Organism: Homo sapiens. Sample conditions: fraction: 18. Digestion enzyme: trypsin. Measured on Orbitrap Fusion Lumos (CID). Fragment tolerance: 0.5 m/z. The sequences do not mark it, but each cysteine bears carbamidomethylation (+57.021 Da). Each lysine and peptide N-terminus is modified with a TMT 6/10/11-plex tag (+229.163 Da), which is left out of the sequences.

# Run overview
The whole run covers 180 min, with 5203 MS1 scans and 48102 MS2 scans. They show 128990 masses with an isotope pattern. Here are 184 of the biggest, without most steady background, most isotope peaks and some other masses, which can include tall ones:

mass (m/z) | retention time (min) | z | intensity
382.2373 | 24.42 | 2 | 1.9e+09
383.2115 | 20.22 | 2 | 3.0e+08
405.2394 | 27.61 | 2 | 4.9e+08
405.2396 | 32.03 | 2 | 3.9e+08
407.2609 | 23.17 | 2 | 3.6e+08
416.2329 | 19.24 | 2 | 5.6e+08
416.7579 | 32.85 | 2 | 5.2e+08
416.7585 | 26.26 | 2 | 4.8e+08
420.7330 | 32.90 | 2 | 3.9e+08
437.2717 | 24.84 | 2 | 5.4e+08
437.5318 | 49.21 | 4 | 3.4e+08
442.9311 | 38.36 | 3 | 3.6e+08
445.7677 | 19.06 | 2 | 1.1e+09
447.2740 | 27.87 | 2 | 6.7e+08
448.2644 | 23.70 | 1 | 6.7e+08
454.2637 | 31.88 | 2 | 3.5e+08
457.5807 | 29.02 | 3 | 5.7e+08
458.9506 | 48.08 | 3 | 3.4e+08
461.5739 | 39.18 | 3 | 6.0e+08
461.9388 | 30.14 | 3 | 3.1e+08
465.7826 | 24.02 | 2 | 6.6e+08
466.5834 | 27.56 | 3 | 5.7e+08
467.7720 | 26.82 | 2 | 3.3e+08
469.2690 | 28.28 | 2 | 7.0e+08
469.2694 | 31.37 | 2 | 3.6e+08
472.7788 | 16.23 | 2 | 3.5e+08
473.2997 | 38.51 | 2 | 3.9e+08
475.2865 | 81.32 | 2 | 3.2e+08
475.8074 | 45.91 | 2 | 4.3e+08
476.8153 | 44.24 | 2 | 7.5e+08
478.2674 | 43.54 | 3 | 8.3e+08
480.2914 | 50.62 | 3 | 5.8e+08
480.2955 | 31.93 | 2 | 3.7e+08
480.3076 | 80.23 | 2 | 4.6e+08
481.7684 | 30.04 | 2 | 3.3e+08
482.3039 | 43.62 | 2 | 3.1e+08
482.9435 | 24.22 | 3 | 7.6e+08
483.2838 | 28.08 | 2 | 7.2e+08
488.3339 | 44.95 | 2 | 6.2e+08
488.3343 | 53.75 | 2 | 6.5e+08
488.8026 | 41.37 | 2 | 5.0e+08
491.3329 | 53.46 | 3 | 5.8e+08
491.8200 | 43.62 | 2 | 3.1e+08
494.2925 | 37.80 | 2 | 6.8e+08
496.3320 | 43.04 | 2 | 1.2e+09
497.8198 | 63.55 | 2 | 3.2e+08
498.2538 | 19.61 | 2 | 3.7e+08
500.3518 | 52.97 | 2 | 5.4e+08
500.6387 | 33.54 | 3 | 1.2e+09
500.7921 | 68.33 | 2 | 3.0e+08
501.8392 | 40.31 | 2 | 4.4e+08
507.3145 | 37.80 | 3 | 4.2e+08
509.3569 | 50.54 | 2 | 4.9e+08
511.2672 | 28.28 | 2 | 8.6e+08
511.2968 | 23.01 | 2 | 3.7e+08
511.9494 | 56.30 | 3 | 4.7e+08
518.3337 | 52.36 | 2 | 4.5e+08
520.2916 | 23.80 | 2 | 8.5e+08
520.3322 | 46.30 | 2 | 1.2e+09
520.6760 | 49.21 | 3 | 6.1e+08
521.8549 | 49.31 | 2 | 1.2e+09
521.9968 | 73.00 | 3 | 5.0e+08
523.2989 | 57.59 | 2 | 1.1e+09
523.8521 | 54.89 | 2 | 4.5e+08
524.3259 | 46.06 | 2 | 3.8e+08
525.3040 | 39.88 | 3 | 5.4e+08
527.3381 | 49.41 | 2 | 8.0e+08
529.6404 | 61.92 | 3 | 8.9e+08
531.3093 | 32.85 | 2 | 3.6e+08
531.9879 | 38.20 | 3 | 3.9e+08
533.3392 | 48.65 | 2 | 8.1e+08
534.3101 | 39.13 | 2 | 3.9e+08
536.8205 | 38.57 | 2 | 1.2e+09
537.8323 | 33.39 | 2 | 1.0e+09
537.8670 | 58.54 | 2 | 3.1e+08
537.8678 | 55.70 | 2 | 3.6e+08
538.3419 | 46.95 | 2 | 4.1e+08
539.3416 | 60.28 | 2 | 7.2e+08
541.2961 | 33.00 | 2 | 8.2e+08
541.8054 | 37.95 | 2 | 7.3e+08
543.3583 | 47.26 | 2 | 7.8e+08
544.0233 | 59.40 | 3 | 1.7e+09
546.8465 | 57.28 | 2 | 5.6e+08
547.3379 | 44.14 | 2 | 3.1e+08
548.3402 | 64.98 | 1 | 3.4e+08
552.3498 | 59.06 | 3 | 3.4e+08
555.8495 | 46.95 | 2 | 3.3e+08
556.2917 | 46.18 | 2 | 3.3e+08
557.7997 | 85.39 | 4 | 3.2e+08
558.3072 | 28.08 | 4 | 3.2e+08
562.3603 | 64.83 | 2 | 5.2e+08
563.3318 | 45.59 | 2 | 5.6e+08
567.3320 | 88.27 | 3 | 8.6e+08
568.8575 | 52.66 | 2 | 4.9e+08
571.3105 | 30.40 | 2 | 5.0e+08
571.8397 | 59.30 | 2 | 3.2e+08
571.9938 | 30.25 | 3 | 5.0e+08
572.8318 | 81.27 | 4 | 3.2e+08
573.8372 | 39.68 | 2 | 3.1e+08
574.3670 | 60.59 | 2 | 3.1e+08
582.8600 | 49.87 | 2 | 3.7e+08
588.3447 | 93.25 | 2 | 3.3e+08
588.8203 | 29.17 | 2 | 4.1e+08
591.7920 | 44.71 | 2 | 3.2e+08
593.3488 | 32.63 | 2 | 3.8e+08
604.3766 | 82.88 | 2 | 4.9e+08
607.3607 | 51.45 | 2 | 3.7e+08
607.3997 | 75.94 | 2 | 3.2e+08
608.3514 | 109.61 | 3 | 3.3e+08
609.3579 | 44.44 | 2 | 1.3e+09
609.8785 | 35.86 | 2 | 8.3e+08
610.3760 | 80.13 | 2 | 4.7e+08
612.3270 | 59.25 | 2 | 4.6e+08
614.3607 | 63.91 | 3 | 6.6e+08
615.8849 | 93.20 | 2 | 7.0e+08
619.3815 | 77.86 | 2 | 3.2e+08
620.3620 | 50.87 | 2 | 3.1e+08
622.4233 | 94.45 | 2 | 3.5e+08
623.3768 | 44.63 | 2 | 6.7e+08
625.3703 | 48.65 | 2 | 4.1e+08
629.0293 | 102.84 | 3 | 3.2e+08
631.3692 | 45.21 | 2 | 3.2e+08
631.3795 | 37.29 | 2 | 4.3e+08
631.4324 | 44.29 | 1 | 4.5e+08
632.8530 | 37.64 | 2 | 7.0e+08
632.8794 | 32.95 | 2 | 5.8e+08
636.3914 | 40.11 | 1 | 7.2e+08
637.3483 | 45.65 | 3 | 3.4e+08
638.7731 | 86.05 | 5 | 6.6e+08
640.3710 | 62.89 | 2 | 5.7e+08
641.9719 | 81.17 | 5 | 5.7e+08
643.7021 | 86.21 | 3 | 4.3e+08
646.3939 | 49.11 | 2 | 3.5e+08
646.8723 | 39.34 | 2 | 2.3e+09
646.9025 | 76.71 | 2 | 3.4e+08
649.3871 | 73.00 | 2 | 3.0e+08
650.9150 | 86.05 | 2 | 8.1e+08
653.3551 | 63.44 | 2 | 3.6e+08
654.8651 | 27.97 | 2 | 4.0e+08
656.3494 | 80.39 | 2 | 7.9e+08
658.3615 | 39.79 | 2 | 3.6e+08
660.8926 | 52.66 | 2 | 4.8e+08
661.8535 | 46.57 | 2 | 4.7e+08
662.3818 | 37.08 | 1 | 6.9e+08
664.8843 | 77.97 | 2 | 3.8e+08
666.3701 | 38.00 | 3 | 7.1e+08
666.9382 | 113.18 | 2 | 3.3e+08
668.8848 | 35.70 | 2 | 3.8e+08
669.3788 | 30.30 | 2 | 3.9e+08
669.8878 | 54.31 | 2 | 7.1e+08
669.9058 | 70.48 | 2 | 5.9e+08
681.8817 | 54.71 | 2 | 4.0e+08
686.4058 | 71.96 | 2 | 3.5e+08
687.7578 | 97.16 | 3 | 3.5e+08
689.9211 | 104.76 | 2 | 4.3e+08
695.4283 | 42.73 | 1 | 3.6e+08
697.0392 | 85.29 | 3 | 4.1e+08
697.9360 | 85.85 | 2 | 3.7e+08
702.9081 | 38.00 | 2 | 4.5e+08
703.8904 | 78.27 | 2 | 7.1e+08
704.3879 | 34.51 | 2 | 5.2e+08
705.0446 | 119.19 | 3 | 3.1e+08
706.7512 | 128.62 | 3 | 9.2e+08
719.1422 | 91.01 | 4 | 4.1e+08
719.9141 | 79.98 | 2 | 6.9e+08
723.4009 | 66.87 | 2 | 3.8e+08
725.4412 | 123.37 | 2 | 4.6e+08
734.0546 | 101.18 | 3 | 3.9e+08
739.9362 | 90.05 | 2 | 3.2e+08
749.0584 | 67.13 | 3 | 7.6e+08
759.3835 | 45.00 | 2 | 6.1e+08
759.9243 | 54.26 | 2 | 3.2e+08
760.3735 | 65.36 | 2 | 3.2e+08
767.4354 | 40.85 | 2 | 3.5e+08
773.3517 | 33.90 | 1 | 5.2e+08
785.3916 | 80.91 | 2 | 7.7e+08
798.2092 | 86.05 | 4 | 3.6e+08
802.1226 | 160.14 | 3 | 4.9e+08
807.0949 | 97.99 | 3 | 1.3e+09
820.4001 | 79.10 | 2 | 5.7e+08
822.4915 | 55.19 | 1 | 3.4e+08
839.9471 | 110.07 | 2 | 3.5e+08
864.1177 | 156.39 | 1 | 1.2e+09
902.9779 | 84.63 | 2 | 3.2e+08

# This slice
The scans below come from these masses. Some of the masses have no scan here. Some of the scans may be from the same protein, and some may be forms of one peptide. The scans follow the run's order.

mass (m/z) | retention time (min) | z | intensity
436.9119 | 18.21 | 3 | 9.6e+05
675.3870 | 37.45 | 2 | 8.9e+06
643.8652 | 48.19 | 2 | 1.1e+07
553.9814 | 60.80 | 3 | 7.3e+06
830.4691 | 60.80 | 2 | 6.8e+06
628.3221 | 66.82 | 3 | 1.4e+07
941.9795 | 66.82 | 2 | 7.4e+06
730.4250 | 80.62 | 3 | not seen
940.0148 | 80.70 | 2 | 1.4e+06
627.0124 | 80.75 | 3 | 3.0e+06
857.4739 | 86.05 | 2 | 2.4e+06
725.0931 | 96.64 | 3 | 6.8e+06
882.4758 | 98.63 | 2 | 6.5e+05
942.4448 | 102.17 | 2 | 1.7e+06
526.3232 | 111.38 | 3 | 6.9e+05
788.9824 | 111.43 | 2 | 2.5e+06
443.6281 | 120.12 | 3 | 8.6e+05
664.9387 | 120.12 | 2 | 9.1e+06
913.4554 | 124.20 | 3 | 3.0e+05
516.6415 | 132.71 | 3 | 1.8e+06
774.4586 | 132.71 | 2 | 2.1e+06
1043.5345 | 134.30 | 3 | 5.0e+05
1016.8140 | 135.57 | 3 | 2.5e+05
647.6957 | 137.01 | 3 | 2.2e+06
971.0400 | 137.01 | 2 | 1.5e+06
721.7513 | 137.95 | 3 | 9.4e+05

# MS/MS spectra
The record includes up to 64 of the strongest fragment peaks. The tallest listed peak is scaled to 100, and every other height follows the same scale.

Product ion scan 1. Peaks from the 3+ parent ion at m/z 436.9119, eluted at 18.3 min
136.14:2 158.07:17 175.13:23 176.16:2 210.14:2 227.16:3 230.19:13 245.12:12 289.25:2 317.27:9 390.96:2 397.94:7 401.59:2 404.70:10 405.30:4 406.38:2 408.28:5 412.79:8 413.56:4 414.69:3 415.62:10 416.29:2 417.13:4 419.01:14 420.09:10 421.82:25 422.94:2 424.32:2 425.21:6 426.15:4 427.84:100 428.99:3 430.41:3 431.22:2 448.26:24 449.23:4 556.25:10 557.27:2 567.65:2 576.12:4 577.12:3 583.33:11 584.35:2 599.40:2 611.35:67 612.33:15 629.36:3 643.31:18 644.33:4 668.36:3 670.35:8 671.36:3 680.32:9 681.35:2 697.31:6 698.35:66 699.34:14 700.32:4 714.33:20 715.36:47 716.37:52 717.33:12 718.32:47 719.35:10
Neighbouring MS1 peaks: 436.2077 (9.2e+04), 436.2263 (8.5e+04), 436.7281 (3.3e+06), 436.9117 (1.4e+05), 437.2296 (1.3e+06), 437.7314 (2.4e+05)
Match: no reliable match

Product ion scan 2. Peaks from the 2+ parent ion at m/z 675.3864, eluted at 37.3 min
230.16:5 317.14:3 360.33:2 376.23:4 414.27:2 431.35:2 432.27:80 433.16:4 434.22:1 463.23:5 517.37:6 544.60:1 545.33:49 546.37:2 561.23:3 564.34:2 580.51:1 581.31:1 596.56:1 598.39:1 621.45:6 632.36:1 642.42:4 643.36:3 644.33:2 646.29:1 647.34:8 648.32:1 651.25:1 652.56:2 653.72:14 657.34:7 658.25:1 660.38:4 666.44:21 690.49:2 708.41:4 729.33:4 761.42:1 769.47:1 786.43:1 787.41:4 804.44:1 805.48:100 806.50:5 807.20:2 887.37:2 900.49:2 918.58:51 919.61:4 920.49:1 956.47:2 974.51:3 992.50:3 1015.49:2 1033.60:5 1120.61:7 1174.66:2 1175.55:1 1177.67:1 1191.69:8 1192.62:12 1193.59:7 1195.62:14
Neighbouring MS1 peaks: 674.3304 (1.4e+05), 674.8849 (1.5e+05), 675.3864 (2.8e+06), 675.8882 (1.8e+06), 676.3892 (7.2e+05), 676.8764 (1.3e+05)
Match: SDIPSGTSK, 0.99
Source protein: Ubiquitin carboxyl-terminal hydrolase 16 (USP16, Q9Y5T5)
What each peak is: 376.23 = y1 | 463.23 = y2 | 564.34 = y3 | 621.45 = y4 | 708.41 = y5 | 805.48 = y6 | 918.58 = y7 | 1033.60 = y8 | 317.14 = b1 | 432.27 = b2 | 545.33 = b3 | 642.42 = b4 | 729.33 = b5 | 786.43 = b6 | 887.37 = b7 | 974.51 = b8 | 787.41 = y6-H2O | 900.49 = y7-H2O | 1015.49 = y8-H2O | 414.27 = b2-H2O | 666.44 = prec-H2O++ | 433.16 = b2 iso1 | 806.50 = y6 iso1 | 919.61 = y7 iso1

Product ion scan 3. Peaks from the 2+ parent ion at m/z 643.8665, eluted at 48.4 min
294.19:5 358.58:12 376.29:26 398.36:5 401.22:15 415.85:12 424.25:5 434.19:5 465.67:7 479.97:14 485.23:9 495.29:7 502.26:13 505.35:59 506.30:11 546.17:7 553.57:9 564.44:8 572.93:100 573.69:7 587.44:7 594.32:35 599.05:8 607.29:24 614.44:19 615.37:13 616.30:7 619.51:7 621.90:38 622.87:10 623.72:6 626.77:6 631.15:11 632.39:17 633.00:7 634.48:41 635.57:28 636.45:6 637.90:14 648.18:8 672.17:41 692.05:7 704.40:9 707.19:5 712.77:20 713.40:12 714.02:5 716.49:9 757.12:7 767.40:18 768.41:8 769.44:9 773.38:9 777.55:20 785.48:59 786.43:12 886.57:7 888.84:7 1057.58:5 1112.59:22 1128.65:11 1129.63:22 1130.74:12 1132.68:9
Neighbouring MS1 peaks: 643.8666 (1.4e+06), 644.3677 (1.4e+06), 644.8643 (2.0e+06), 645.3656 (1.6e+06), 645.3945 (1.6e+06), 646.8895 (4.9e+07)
Match: GNLGTIPTER, 0.99
Source protein: Protein prenyltransferase alpha subunit repeat-containing protein 1 (PTAR1, Q7Z6K3)
What each peak is: 502.26 = y4 | 615.37 = y5 | 716.49 = y6 | 773.38 = y7 | 886.57 = y8 | 401.22 = b2 | 785.48 = b6 | 1112.59 = b9 | 485.23 = y4-NH3 | 767.40 = b6-H2O | 634.48 = prec-H2O++ | 786.43 = b6 iso1

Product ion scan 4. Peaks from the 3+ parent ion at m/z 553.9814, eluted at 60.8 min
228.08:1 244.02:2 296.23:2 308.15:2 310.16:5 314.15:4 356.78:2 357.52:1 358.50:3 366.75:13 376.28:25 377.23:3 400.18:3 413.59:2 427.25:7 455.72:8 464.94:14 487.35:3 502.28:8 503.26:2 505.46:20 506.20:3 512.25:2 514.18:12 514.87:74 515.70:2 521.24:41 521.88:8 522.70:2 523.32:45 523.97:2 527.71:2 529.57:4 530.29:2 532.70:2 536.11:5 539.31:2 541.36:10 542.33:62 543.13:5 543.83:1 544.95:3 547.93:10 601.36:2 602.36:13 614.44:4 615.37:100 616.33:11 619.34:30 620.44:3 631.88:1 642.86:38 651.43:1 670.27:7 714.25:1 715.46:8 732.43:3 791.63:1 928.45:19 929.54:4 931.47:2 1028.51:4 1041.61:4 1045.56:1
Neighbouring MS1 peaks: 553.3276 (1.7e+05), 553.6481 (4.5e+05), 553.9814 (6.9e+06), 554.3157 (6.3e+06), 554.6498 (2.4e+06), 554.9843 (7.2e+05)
Match: NSAIPSELNEK, 0.99
Source protein: Optineurin (OPTN, Q96CV9)
What each peak is: 376.28 = y1 | 505.46 = y2 | 619.34 = y3 | 310.16 = y3++ | 732.43 = y4 | 366.75 = y4++ | 1045.56 = y7 | 523.32 = y7++ | 502.28 = b3 | 356.78 = b5++ | 400.18 = b6++ | 928.45 = b7 | 464.94 = b7++ | 1041.61 = b8 | 521.24 = b8++ | 642.86 = b10++ | 487.35 = y2-H2O | 602.36 = y3-NH3 | 715.46 = y4-NH3 | 931.47 = y6-NH3 | 1028.51 = y7-NH3 | 455.72 = b7-H2O++ | 615.37 = b4 or y9++ | 547.93 = prec-H2O+++ | 377.23 = y1 iso1 | 503.26 = b3 iso1 | 620.44 = y3 iso1 | 929.54 = b7 iso1

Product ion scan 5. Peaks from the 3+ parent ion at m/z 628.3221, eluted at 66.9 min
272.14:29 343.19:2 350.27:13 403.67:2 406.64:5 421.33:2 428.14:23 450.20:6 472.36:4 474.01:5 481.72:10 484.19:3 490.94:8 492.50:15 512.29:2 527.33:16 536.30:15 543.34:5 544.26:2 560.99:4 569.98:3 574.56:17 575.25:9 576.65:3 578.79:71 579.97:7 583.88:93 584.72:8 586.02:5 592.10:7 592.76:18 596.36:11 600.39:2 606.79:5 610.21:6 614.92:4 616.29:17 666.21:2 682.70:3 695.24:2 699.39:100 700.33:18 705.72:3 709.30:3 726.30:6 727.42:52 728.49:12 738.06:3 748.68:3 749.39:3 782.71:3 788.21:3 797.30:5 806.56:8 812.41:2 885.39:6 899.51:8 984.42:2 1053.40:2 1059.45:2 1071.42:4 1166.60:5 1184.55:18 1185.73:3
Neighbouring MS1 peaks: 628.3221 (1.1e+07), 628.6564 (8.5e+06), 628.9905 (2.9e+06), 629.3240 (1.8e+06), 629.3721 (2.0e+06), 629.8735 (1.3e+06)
Match: LEAPSPCSLPQSDPR, 0.99
Source protein: Transcription factor SOX-15 (SOX15, O60248)
What each peak is: 272.14 = y2 | 699.39 = y6 | 350.27 = y6++ | 812.41 = y7 | 406.64 = y7++ | 899.51 = y8 | 450.20 = y8++ | 1059.45 = y9 | 578.79 = y10++ | 343.19 = b1 | 472.36 = b2 | 543.34 = b3 | 727.42 = b5 | 984.42 = b7 | 536.30 = b8++ | 1184.55 = b9 | 592.76 = b9++ | 806.56 = b13++ | 527.33 = b8-H2O++ | 1166.60 = b9-H2O | 583.88 = b9-H2O++ | 700.33 = y6 iso1 | 728.49 = b5 iso1 | 1185.73 = b9 iso1

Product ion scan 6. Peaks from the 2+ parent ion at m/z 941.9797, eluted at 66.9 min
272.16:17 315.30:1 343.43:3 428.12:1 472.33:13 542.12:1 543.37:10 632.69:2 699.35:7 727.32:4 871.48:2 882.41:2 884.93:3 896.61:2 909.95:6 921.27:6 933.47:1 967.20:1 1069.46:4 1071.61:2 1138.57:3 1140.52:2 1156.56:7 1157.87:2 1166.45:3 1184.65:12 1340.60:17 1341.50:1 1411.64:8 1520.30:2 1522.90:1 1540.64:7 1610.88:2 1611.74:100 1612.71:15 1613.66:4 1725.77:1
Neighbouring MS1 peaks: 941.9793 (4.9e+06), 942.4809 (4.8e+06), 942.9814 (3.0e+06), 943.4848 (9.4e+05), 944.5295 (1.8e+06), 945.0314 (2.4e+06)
Same neutral mass as scan 5, at another charge and at about the same time. The peaks in common include scan 5's b1, b2, b3, b5, b9, y2 and y6.
Match: LEAPSPCSLPQSDPR, 0.99
Source protein: Transcription factor SOX-15 (SOX15, O60248)
What each peak is: 272.16 = y2 | 699.35 = y6 | 1156.56 = y10 | 1340.60 = y12 | 1411.64 = y13 | 1540.64 = y14 | 343.43 = b1 | 472.33 = b2 | 543.37 = b3 | 727.32 = b5 | 1071.61 = b8 | 1184.65 = b9 | 1611.74 = b13 | 882.41 = y8-NH3 | 1138.57 = y10-H2O | 315.30 = a1 | 1341.50 = y12 iso1 | 1612.71 = b13 iso1

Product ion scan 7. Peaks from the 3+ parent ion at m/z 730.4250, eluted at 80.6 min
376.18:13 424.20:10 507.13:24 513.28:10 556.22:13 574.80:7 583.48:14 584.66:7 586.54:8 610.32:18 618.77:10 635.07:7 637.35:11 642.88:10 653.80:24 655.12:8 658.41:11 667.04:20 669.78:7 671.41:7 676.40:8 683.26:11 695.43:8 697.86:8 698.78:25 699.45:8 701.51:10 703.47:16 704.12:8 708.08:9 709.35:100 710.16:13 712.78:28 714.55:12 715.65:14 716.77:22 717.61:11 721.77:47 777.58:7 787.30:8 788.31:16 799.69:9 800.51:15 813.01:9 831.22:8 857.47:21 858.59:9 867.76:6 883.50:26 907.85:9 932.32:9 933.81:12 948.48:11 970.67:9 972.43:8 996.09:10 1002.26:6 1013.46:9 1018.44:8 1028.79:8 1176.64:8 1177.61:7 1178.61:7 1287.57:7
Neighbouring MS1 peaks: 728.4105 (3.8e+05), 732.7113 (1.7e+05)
Match: KFLPGM[Oxidation]AIGYSSSK, 0.99
Source protein: Spermidine synthase (SRM, P19623)
What each peak is: 376.18 = y1 | 637.35 = y4 | 800.51 = y5 | 857.47 = y6 | 970.67 = y7 | 424.20 = b3++ | 574.80 = b6++ | 610.32 = b7++ | 667.04 = b8++ | 695.43 = b9++ | 907.85 = b13++ | 858.59 = y6 iso1

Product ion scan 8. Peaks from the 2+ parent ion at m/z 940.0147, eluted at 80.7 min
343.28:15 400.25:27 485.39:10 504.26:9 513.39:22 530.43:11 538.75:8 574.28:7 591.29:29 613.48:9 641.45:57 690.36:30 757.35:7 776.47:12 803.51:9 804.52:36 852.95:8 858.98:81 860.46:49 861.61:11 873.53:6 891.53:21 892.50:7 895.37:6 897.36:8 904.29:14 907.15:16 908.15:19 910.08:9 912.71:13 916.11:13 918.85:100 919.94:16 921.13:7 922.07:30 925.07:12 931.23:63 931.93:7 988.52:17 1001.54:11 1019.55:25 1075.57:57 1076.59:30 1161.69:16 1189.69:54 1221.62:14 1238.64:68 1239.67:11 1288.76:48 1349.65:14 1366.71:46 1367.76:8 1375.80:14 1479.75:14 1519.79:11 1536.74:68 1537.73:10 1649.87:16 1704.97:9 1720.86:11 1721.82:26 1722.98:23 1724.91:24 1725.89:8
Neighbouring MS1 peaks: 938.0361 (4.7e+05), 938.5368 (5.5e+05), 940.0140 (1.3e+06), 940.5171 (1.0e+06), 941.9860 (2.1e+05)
Match: LGLQYSQGLVSGSNAR, 0.99
Source protein: Translation initiation factor eIF2B subunit delta (EIF2B4, Q9UI10)
What each peak is: 504.26 = y5 | 591.29 = y6 | 690.36 = y7 | 803.51 = y8 | 860.46 = y9 | 988.52 = y10 | 1075.57 = y11 | 538.75 = y11++ | 1238.64 = y12 | 1366.71 = y13 | 1479.75 = y14 | 1536.74 = y15 | 343.28 = b1 | 400.25 = b2 | 513.39 = b3 | 641.45 = b4 | 804.52 = b5 | 891.53 = b6 | 1019.55 = b7 | 1189.69 = b9 | 1288.76 = b10 | 1375.80 = b11 | 1704.97 = b15 | 574.28 = y6-NH3 | 1221.62 = y12-NH3 | 1349.65 = y13-NH3 | 873.53 = b6-H2O | 1001.54 = b7-H2O | 485.39 = a3 | 613.48 = a4 | 776.47 = a5 | 1161.69 = a9 | 1519.79 = b13 or y15-NH3 | 931.23 = prec-H2O++ | 861.61 = y9 iso1 | 892.50 = b6 iso1 | 1239.67 = y12 iso1 | 1367.76 = y13 iso1 | 1537.73 = y15 iso1

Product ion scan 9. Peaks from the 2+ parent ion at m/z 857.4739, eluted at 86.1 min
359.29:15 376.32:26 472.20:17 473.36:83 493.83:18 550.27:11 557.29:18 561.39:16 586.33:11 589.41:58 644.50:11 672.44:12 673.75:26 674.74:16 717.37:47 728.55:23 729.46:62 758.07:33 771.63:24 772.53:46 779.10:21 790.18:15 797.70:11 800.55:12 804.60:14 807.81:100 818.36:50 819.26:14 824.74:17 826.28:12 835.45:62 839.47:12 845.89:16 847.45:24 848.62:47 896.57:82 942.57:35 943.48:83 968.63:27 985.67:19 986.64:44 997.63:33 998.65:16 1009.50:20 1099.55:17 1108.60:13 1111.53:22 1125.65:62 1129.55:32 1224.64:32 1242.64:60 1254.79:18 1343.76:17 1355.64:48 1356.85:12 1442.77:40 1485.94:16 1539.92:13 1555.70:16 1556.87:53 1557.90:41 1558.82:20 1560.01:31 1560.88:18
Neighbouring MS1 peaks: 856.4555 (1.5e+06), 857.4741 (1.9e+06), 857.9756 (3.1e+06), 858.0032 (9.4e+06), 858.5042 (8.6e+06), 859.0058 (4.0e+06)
Match: ETEQTPALIMVPR, 0.99
Source protein: Zinc finger protein basonuclin-1 (BNC1, Q01954)
What each peak is: 728.55 = y6 | 896.57 = y8 | 997.63 = y9 | 1125.65 = y10 | 1254.79 = y11 | 1355.64 = y12 | 359.29 = b1 | 589.41 = b3 | 717.37 = b4 | 818.36 = b5 | 986.64 = b7 | 1099.55 = b8 | 1343.76 = b10 | 1442.77 = b11 | 1539.92 = b12 | 1108.60 = y10-NH3 | 800.55 = b5-H2O | 561.39 = a3 | 848.62 = prec-H2O++ | 819.26 = b5 iso1 | 998.65 = y9 iso1

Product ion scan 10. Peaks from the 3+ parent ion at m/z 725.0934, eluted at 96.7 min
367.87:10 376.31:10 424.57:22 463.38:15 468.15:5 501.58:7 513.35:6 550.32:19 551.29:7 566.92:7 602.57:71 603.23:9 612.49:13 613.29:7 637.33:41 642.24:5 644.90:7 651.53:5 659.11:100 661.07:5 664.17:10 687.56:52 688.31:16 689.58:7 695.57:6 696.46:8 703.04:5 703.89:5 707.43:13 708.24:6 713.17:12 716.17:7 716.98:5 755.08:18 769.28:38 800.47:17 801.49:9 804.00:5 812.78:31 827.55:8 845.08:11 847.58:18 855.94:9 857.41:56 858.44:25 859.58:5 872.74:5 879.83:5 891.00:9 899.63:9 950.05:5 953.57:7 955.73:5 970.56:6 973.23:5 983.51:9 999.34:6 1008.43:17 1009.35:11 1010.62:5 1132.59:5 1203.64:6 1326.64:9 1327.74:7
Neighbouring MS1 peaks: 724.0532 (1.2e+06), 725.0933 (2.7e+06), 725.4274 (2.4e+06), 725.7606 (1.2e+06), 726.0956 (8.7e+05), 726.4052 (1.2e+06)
Relative to scan 7, this peptide measures about 15.99 Da lighter. Shared peaks include that scan's b3++, y1, y4, y5, y6 and y7. Moved by the same mass, divided by the ion's charge: scan 7's b6++ to 566.92, b7++ to 602.57, b8++ to 659.11, b9++ to 687.56, b13++ to 899.63.
Match: KFLPGMAIGYSSSK, 0.99
Source protein: Spermidine synthase (SRM, P19623)
What each peak is: 376.31 = y1 | 463.38 = y2 | 550.32 = y3 | 637.33 = y4 | 800.47 = y5 | 857.41 = y6 | 970.56 = y7 | 1326.64 = y11 | 664.17 = y11++ | 367.87 = b2++ | 847.58 = b3 | 424.57 = b3++ | 1132.59 = b6 | 566.92 = b6++ | 1203.64 = b7 | 602.57 = b7++ | 659.11 = b8++ | 687.56 = b9++ | 769.28 = b10++ | 812.78 = b11++ | 855.94 = b12++ | 899.63 = b13++ | 953.57 = y7-NH3 | 551.29 = y3 iso1 | 801.49 = y5 iso1 | 858.44 = y6 iso1 | 1327.74 = y11 iso1

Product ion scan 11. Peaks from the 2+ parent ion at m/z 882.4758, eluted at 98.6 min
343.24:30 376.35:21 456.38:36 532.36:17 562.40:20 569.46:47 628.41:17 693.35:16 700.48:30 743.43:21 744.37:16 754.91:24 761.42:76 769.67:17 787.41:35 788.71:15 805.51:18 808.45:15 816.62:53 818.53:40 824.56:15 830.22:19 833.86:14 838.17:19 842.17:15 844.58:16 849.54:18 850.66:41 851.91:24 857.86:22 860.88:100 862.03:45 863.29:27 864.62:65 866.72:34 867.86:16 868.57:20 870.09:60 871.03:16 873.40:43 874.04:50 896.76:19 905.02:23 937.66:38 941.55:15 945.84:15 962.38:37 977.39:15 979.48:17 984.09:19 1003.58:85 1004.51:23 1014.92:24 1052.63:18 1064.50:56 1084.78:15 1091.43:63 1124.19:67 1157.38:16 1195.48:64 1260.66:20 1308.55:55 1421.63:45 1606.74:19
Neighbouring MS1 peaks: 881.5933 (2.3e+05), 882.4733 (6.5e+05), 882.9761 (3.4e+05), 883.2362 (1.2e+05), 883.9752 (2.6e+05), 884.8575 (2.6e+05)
Match: LLLMSTDQEELSR, 0.99
Source protein: Rho guanine nucleotide exchange factor 39 (ARHGEF39, Q8N4T4)
What each peak is: 761.42 = y6 | 977.39 = y8 | 1064.50 = y9 | 1195.48 = y10 | 1308.55 = y11 | 1421.63 = y12 | 343.24 = b1 | 456.38 = b2 | 569.46 = b3 | 700.48 = b4 | 787.41 = b5 | 1003.58 = b7 | 1260.66 = b9 | 743.43 = y6-H2O | 873.40 = prec-H2O++ | 1004.51 = b7 iso1

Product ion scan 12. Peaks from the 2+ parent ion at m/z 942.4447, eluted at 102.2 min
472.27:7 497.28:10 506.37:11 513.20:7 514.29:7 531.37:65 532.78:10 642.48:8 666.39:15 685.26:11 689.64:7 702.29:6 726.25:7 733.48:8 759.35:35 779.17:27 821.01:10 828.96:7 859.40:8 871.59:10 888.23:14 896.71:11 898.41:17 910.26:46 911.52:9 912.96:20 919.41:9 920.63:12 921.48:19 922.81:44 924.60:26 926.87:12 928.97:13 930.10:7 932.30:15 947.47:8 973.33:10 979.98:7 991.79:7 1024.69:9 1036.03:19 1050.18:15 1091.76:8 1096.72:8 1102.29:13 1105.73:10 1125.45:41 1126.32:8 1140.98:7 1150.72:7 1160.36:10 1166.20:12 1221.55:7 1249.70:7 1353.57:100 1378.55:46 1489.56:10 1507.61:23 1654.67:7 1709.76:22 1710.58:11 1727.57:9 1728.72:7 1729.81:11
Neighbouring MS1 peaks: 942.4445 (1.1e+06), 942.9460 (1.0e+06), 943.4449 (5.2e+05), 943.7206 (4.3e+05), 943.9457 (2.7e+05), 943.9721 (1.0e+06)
Match: FECICGELDQIDR, 0.99
Source protein: E3 ubiquitin-protein ligase SHPRH (SHPRH, Q149N8)
What each peak is: 531.37 = y4 | 759.35 = y6 | 1378.55 = y11 | 689.64 = y11++ | 1507.61 = y12 | 506.37 = b2 | 666.39 = b3 | 1125.45 = b7 | 1353.57 = b9 | 1709.76 = b12 | 513.20 = y4-H2O | 1489.56 = y12-H2O | 921.48 = b5-H2O | 1221.55 = b8-NH3 | 1126.32 = b7 iso1 | 1710.58 = b12 iso1

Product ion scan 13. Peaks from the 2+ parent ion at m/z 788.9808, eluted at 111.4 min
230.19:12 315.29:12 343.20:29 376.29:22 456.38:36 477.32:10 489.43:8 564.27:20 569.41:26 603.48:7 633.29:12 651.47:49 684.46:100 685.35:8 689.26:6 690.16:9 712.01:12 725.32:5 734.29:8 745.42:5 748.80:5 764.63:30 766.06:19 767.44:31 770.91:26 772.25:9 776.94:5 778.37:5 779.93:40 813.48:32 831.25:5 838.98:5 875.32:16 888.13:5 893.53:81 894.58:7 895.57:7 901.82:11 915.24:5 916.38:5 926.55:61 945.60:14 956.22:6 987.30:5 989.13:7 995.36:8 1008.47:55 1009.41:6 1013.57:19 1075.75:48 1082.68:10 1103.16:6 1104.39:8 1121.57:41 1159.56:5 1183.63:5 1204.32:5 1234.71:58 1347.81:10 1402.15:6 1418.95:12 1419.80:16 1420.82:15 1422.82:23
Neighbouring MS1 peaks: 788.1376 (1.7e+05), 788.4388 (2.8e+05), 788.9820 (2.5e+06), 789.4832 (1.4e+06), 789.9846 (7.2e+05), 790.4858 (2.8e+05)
Match: ILLDELSSTK, 0.99
Source protein: Protein prenyltransferase alpha subunit repeat-containing protein 1 (PTAR1, Q7Z6K3)
What each peak is: 376.29 = y1 | 477.32 = y2 | 564.27 = y3 | 651.47 = y4 | 764.63 = y5 | 893.53 = y6 | 1008.47 = y7 | 1121.57 = y8 | 1234.71 = y9 | 343.20 = b1 | 456.38 = b2 | 569.41 = b3 | 684.46 = b4 | 813.48 = b5 | 926.55 = b6 | 1013.57 = b7 | 633.29 = y4-H2O | 1082.68 = b8-H2O | 1183.63 = b9-H2O | 315.29 = a1 | 779.93 = prec-H2O++ | 685.35 = b4 iso1 | 894.58 = y6 iso1 | 1009.41 = y7 iso1

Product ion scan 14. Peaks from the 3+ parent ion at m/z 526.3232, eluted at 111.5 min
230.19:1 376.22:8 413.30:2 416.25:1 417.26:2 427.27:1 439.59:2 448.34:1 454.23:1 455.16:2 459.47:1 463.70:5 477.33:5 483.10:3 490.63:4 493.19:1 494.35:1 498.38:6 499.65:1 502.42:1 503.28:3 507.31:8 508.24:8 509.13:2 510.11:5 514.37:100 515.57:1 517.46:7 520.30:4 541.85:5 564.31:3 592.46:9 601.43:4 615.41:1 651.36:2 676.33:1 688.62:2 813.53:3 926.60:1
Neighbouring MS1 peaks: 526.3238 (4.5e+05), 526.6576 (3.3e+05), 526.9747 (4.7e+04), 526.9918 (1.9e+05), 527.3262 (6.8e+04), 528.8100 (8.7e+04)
The same neutral mass as scan 13, at another charge and at about the same time. The peaks in common include scan 13's b5, b6, y1, y2, y3 and y4.
Match: ILLDELSSTK, 0.90
Source protein: Protein prenyltransferase alpha subunit repeat-containing protein 1 (PTAR1, Q7Z6K3)
What each peak is: 376.22 = y1 | 477.33 = y2 | 564.31 = y3 | 651.36 = y4 | 813.53 = b5 | 926.60 = b6 | 463.70 = b6++ | 507.31 = b7++ | 601.43 = b9++ | 498.38 = b7-H2O++ | 541.85 = b8-H2O++ | 592.46 = b9-H2O++ | 520.30 = prec-H2O+++

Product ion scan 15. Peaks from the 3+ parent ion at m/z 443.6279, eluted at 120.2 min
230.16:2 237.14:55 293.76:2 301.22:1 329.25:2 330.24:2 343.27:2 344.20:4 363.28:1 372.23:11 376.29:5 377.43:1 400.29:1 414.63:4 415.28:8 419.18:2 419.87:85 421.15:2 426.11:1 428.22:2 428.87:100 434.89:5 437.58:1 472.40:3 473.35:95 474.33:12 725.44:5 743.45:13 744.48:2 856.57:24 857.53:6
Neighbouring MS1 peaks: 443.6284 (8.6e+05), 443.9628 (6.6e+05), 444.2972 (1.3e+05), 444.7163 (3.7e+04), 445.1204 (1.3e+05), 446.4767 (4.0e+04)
Match: LLWTIPK, 0.99
Source protein: Rho GTPase-activating protein 18 (ARHGAP18, Q8N392)
What each peak is: 376.29 = y1 | 473.35 = y2 | 237.14 = y2++ | 344.20 = y4++ | 343.27 = b1 | 743.45 = b4 | 372.23 = b4++ | 856.57 = b5 | 428.87 = b5++ | 725.44 = b4-H2O | 419.87 = b5-H2O++ | 377.43 = y1 iso1 | 474.33 = y2 iso1 | 744.48 = b4 iso1 | 857.53 = b5 iso1

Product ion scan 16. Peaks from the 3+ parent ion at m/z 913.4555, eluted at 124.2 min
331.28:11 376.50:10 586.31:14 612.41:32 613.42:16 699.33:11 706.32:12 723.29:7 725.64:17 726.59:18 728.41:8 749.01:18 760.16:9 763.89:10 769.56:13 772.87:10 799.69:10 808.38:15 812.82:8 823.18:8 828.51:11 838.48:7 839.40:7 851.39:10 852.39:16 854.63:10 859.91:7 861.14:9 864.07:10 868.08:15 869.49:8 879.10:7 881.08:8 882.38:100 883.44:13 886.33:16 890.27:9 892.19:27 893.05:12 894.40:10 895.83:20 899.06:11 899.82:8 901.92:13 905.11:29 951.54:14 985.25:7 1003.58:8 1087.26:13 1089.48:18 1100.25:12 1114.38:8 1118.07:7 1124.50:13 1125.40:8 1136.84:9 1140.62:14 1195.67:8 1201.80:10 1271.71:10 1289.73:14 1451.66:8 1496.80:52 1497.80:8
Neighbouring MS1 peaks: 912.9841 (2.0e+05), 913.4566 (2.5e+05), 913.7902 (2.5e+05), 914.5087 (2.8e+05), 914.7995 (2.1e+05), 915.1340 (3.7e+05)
Match: GLLVPELYSSPSAACIQCLDCR, 0.90
Source protein: Ski oncogene (SKI, P12755)
What each peak is: 723.29 = y5 | 851.39 = y6 | 1124.50 = y8 | 1195.67 = y9 | 769.56 = y13++ | 812.82 = y14++ | 894.40 = y15++ | 612.41 = b4 | 838.48 = b6 | 951.54 = b7 | 1201.80 = b9 | 772.87 = b13++ | 808.38 = b14++ | 706.32 = y5-NH3 | 879.10 = b15-H2O++ | 613.42 = b4 iso1 | 1125.40 = y8 iso1

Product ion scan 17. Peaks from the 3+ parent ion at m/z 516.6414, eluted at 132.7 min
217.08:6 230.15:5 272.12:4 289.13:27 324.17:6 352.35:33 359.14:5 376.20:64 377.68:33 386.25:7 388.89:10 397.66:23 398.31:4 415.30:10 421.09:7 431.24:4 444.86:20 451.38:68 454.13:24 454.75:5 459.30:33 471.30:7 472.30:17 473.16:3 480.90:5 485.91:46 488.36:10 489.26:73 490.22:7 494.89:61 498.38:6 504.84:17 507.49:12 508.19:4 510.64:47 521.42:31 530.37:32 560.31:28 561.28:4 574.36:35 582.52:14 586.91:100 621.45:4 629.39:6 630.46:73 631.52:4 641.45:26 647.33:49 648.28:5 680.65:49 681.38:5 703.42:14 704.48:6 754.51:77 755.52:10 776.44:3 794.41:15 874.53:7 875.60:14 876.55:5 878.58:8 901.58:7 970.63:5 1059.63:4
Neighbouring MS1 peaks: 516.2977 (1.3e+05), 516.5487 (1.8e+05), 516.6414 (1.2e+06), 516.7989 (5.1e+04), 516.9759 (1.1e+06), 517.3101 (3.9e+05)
Match: LLAGGLFSALSNR, 0.99
Source protein: Zinc finger protein basonuclin-1 (BNC1, Q01954)
What each peak is: 289.13 = y2 | 376.20 = y3 | 489.26 = y4 | 560.31 = y5 | 647.33 = y6 | 324.17 = y6++ | 794.41 = y7 | 397.66 = y7++ | 454.13 = y8++ | 641.45 = b5 | 754.51 = b6 | 377.68 = b6++ | 901.58 = b7 | 451.38 = b7++ | 494.89 = b8++ | 1059.63 = b9 | 530.37 = b9++ | 586.91 = b10++ | 630.46 = b11++ | 272.12 = y2-NH3 | 359.14 = y3-NH3 | 471.30 = y4-H2O | 472.30 = y4-NH3 | 776.44 = y7-H2O | 388.89 = y7-H2O++ | 970.63 = b8-H2O | 485.91 = b8-H2O++ | 521.42 = b9-H2O++ | 621.45 = b11-H2O++ | 510.64 = prec-H2O+++ | 473.16 = y4-NH3 iso1 | 490.22 = y4 iso1 | 561.28 = y5 iso1 | 648.28 = y6 iso1 | 755.52 = b6 iso1

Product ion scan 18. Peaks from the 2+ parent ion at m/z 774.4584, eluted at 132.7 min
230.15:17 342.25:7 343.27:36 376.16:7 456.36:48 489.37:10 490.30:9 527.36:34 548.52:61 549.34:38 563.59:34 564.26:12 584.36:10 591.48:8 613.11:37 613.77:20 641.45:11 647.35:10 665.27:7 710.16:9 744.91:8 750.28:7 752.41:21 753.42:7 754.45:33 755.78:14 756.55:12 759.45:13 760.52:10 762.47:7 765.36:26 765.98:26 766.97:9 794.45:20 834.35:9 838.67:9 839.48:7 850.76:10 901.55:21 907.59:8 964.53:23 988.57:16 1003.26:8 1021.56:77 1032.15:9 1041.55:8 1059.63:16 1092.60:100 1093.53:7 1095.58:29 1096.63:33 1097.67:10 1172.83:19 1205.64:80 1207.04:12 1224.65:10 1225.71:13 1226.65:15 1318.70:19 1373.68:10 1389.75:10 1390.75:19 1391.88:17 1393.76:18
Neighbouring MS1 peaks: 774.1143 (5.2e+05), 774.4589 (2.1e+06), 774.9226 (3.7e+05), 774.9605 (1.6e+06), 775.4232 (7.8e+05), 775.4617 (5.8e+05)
Same neutral mass as scan 17, at another charge and at about the same time. The peaks in common include scan 17's b5, b6, b7, b9, y3, y4, y6 and y7.
Match: LLAGGLFSALSNR, 0.99
Source protein: Zinc finger protein basonuclin-1 (BNC1, Q01954)
What each peak is: 376.16 = y3 | 489.37 = y4 | 647.35 = y6 | 794.45 = y7 | 907.59 = y8 | 964.53 = y9 | 1021.56 = y10 | 1092.60 = y11 | 1205.64 = y12 | 343.27 = b1 | 456.36 = b2 | 527.36 = b3 | 584.36 = b4 | 641.45 = b5 | 754.45 = b6 | 901.55 = b7 | 988.57 = b8 | 1059.63 = b9 | 1172.83 = b10 | 1373.68 = b12 | 1041.55 = b9-H2O | 765.36 = prec-H2O++ | 1093.53 = y11 iso1

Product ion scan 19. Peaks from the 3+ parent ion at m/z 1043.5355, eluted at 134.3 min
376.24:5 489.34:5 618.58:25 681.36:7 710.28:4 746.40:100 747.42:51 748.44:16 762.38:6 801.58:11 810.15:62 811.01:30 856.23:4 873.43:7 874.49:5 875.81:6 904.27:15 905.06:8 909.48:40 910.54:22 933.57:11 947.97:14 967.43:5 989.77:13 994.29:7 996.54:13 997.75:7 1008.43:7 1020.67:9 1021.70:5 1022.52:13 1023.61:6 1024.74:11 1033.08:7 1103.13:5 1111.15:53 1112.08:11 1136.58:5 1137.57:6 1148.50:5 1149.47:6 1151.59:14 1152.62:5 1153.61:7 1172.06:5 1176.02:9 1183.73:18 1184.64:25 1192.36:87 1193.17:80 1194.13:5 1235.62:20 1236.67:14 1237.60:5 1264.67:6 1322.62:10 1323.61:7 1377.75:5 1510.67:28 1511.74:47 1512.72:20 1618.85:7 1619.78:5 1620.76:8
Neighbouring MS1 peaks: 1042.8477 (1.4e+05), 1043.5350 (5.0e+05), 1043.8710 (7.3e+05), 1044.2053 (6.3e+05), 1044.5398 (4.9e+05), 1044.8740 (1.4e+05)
Match: FQEQFLNVSGMPQELNQYPCLK, 0.99
Source protein: Ral GTPase-activating protein subunit beta (RALGAPB, Q86X10)
What each peak is: 376.24 = y1 | 489.34 = y2 | 746.40 = y4 | 1151.59 = y7 | 1264.67 = y8 | 1618.85 = y11 | 810.15 = y11++ | 904.27 = y13++ | 947.97 = y14++ | 762.38 = b4 | 1022.52 = b6 | 1136.58 = b7 | 1235.62 = b8 | 618.58 = b8++ | 1322.62 = b9 | 1510.67 = b11 | 989.77 = b15++ | 1192.36 = b18++ | 909.48 = y5 or b5 | 747.42 = y4 iso1 | 1023.61 = b6 iso1 | 1152.62 = y7 iso1 | 1236.67 = b8 iso1 | 1323.61 = b9 iso1 | 1619.78 = y11 iso1

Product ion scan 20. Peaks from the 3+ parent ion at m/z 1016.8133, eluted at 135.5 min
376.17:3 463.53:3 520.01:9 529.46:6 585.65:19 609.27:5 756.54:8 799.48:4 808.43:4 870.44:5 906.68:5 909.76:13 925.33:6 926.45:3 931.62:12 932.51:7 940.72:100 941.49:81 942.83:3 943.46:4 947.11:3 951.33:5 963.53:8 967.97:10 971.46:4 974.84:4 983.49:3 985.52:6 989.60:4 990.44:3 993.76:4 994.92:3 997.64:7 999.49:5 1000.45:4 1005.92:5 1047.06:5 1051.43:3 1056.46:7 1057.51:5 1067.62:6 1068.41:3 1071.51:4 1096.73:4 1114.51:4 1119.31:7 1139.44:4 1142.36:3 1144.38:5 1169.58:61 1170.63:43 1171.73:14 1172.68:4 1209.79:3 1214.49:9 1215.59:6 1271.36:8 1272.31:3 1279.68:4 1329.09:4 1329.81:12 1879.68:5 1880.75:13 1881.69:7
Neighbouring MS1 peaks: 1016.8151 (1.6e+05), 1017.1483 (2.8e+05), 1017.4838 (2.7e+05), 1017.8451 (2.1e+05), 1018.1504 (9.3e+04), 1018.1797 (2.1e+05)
Match: VPDEDASLIPPEMDNECVAQTWFR, 0.90
Source protein: Ral GTPase-activating protein subunit beta (RALGAPB, Q86X10)
What each peak is: 609.27 = y4 | 808.43 = y6 | 1067.62 = y8 | 1879.68 = y15 | 940.72 = y15++ | 943.46 = b7 | 1056.46 = b8 | 1169.58 = b9 | 585.65 = b9++ | 1071.51 = b17++ | 931.62 = y15-H2O++ | 925.33 = b7-H2O | 926.45 = b7-H2O iso1 | 1057.51 = b8 iso1 | 1170.63 = b9 iso1

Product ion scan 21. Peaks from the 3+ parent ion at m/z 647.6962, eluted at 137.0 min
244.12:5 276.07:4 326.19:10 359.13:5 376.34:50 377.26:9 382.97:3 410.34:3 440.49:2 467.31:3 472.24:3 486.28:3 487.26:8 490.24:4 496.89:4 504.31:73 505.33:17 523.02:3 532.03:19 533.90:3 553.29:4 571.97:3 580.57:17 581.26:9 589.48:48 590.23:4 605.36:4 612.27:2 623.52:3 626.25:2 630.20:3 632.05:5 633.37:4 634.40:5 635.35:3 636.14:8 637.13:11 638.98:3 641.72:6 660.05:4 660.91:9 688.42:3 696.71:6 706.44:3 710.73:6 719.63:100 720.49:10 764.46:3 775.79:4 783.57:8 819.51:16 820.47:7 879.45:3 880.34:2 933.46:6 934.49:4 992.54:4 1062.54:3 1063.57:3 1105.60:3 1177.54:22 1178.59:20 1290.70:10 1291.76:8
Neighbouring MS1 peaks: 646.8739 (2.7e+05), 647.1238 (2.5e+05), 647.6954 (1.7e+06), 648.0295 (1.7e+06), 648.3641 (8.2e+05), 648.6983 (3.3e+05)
Match: LFDTLNEDLFQK, 0.99
Source protein: Heat shock 70 kDa protein 13 (HSPA13, P48723)
What each peak is: 376.34 = y1 | 504.31 = y2 | 326.19 = y3++ | 764.46 = y4 | 879.45 = y5 | 490.24 = b2 | 605.36 = b3 | 706.44 = b4 | 819.51 = b5 | 933.46 = b6 | 467.31 = b6++ | 1062.54 = b7 | 532.03 = b7++ | 1177.54 = b8 | 589.48 = b8++ | 1290.70 = b9 | 719.63 = b10++ | 783.57 = b11++ | 487.26 = y2-NH3 | 633.37 = y3-H2O | 634.40 = y3-NH3 | 1105.60 = y7-NH3 | 472.24 = b2-H2O | 688.42 = b4-H2O | 580.57 = b8-H2O++ | 637.13 = b9-H2O++ | 377.26 = y1 iso1 | 505.33 = y2 iso1 | 820.47 = b5 iso1 | 880.34 = y5 iso1 | 1178.59 = b8 iso1 | 1291.76 = b9 iso1

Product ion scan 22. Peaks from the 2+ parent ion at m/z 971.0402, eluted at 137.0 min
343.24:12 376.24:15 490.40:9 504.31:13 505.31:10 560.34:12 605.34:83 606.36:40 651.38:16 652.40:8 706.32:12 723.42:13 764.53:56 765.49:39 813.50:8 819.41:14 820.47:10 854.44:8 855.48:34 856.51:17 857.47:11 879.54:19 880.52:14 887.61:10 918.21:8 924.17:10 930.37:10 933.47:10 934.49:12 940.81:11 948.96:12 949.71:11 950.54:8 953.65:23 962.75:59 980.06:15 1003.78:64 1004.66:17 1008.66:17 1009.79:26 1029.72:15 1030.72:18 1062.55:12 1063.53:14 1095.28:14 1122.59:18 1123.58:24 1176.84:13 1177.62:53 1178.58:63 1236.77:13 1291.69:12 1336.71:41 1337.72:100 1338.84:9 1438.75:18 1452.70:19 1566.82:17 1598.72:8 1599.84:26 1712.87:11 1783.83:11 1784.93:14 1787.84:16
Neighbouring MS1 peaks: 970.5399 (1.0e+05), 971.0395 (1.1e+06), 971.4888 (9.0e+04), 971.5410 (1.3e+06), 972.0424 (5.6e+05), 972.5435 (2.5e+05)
Same neutral mass as scan 21, in a different charge state and at about the same time. The peaks in common include that scan's b5, b6, b7, b8, y1, y2, y4 and y5.
Match: LFDTLNEDLFQK, 0.99
Source protein: Heat shock 70 kDa protein 13 (HSPA13, P48723)
What each peak is: 376.24 = y1 | 504.31 = y2 | 651.38 = y3 | 764.53 = y4 | 879.54 = y5 | 1008.66 = y6 | 1122.59 = y7 | 1336.71 = y9 | 1598.72 = y11 | 343.24 = b1 | 490.40 = b2 | 605.34 = b3 | 706.32 = b4 | 819.41 = b5 | 933.47 = b6 | 1062.55 = b7 | 1177.62 = b8 | 606.36 = b3 iso1 | 652.40 = y3 iso1

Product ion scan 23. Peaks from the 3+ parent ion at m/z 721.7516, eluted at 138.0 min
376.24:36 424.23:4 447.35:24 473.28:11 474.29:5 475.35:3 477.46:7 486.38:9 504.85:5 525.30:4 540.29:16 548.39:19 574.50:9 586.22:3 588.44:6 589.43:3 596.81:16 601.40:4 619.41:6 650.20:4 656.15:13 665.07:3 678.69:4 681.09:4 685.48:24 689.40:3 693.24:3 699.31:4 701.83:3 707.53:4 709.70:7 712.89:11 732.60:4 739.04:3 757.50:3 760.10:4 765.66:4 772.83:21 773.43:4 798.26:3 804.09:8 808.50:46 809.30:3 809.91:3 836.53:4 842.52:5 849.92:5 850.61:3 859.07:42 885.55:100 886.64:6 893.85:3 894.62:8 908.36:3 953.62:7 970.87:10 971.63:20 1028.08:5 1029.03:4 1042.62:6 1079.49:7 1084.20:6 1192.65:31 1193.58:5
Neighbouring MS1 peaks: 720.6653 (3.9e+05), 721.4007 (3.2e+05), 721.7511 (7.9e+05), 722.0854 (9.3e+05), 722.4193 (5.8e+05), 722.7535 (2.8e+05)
Match: M[Oxidation]LWFQGAIPAAIATAK, 0.98
Source protein: UBX domain-containing protein 4 (UBXN4, Q92575)
What each peak is: 376.24 = y1 | 447.35 = y2 | 548.39 = y3 | 619.41 = y4 | 732.60 = y5 | 971.63 = y8 | 486.38 = y8++ | 1079.49 = b7 | 540.29 = b7++ | 1192.65 = b8 | 596.81 = b8++ | 772.83 = b12++ | 808.50 = b13++ | 859.07 = b14++ | 601.40 = y4-H2O | 953.62 = y8-H2O | 473.28 = b2-NH3 | 1193.58 = b8 iso1

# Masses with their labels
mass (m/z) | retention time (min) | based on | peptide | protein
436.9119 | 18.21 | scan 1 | unknown | -
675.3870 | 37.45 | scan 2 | SDIPSGTSK | USP16
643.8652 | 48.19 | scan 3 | GNLGTIPTER | PTAR1
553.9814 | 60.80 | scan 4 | NSAIPSELNEK | OPTN
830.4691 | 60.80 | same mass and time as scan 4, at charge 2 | NSAIPSELNEK | OPTN
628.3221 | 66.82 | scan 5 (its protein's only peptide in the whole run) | LEAPSPCSLPQSDPR | SOX15 (rests on one peptide)
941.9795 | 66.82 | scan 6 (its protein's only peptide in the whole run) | LEAPSPCSLPQSDPR | SOX15 (rests on one peptide)
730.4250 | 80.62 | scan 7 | KFLPGM[Oxidation]AIGYSSSK | SRM
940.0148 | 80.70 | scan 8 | LGLQYSQGLVSGSNAR | EIF2B4
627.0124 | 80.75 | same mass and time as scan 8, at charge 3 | LGLQYSQGLVSGSNAR | EIF2B4
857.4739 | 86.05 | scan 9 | ETEQTPALIMVPR | BNC1
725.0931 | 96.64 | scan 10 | KFLPGMAIGYSSSK | SRM
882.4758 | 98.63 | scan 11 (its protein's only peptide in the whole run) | LLLMSTDQEELSR | ARHGEF39 (rests on one peptide)
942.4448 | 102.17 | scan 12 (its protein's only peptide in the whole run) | FECICGELDQIDR | SHPRH (rests on one peptide)
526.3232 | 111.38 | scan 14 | ILLDELSSTK | PTAR1
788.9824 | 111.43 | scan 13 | ILLDELSSTK | PTAR1
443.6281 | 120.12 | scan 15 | LLWTIPK | ARHGAP18
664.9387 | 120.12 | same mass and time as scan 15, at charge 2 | LLWTIPK | ARHGAP18
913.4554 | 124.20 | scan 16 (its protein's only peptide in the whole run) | GLLVPELYSSPSAACIQCLDCR | SKI (rests on one peptide)
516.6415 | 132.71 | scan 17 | LLAGGLFSALSNR | BNC1
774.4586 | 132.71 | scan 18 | LLAGGLFSALSNR | BNC1
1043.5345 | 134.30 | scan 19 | FQEQFLNVSGMPQELNQYPCLK | RALGAPB
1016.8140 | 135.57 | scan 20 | VPDEDASLIPPEMDNECVAQTWFR | RALGAPB
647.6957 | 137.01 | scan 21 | LFDTLNEDLFQK | HSPA13
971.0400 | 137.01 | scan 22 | LFDTLNEDLFQK | HSPA13
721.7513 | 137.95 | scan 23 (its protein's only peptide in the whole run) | M[Oxidation]LWFQGAIPAAIATAK | UBXN4 (rests on one peptide)

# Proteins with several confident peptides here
- Scans 3, 13 and 14: 2 peptides of Protein prenyltransferase alpha subunit repeat-containing protein 1 (PTAR1, Q7Z6K3). These scans cover residues 163-172 and 215-224 of its 402 residues.
- Scans 9, 17 and 18: 2 peptides of Zinc finger protein basonuclin-1 (BNC1, Q01954). These scans cover residues 635-647 and 678-690 of its 994 residues.
- Scans 19 and 20: 2 peptides of Ral GTPase-activating protein subunit beta (RALGAPB, Q86X10). These scans cover residues 262-285 and 308-329 of its 1494 residues.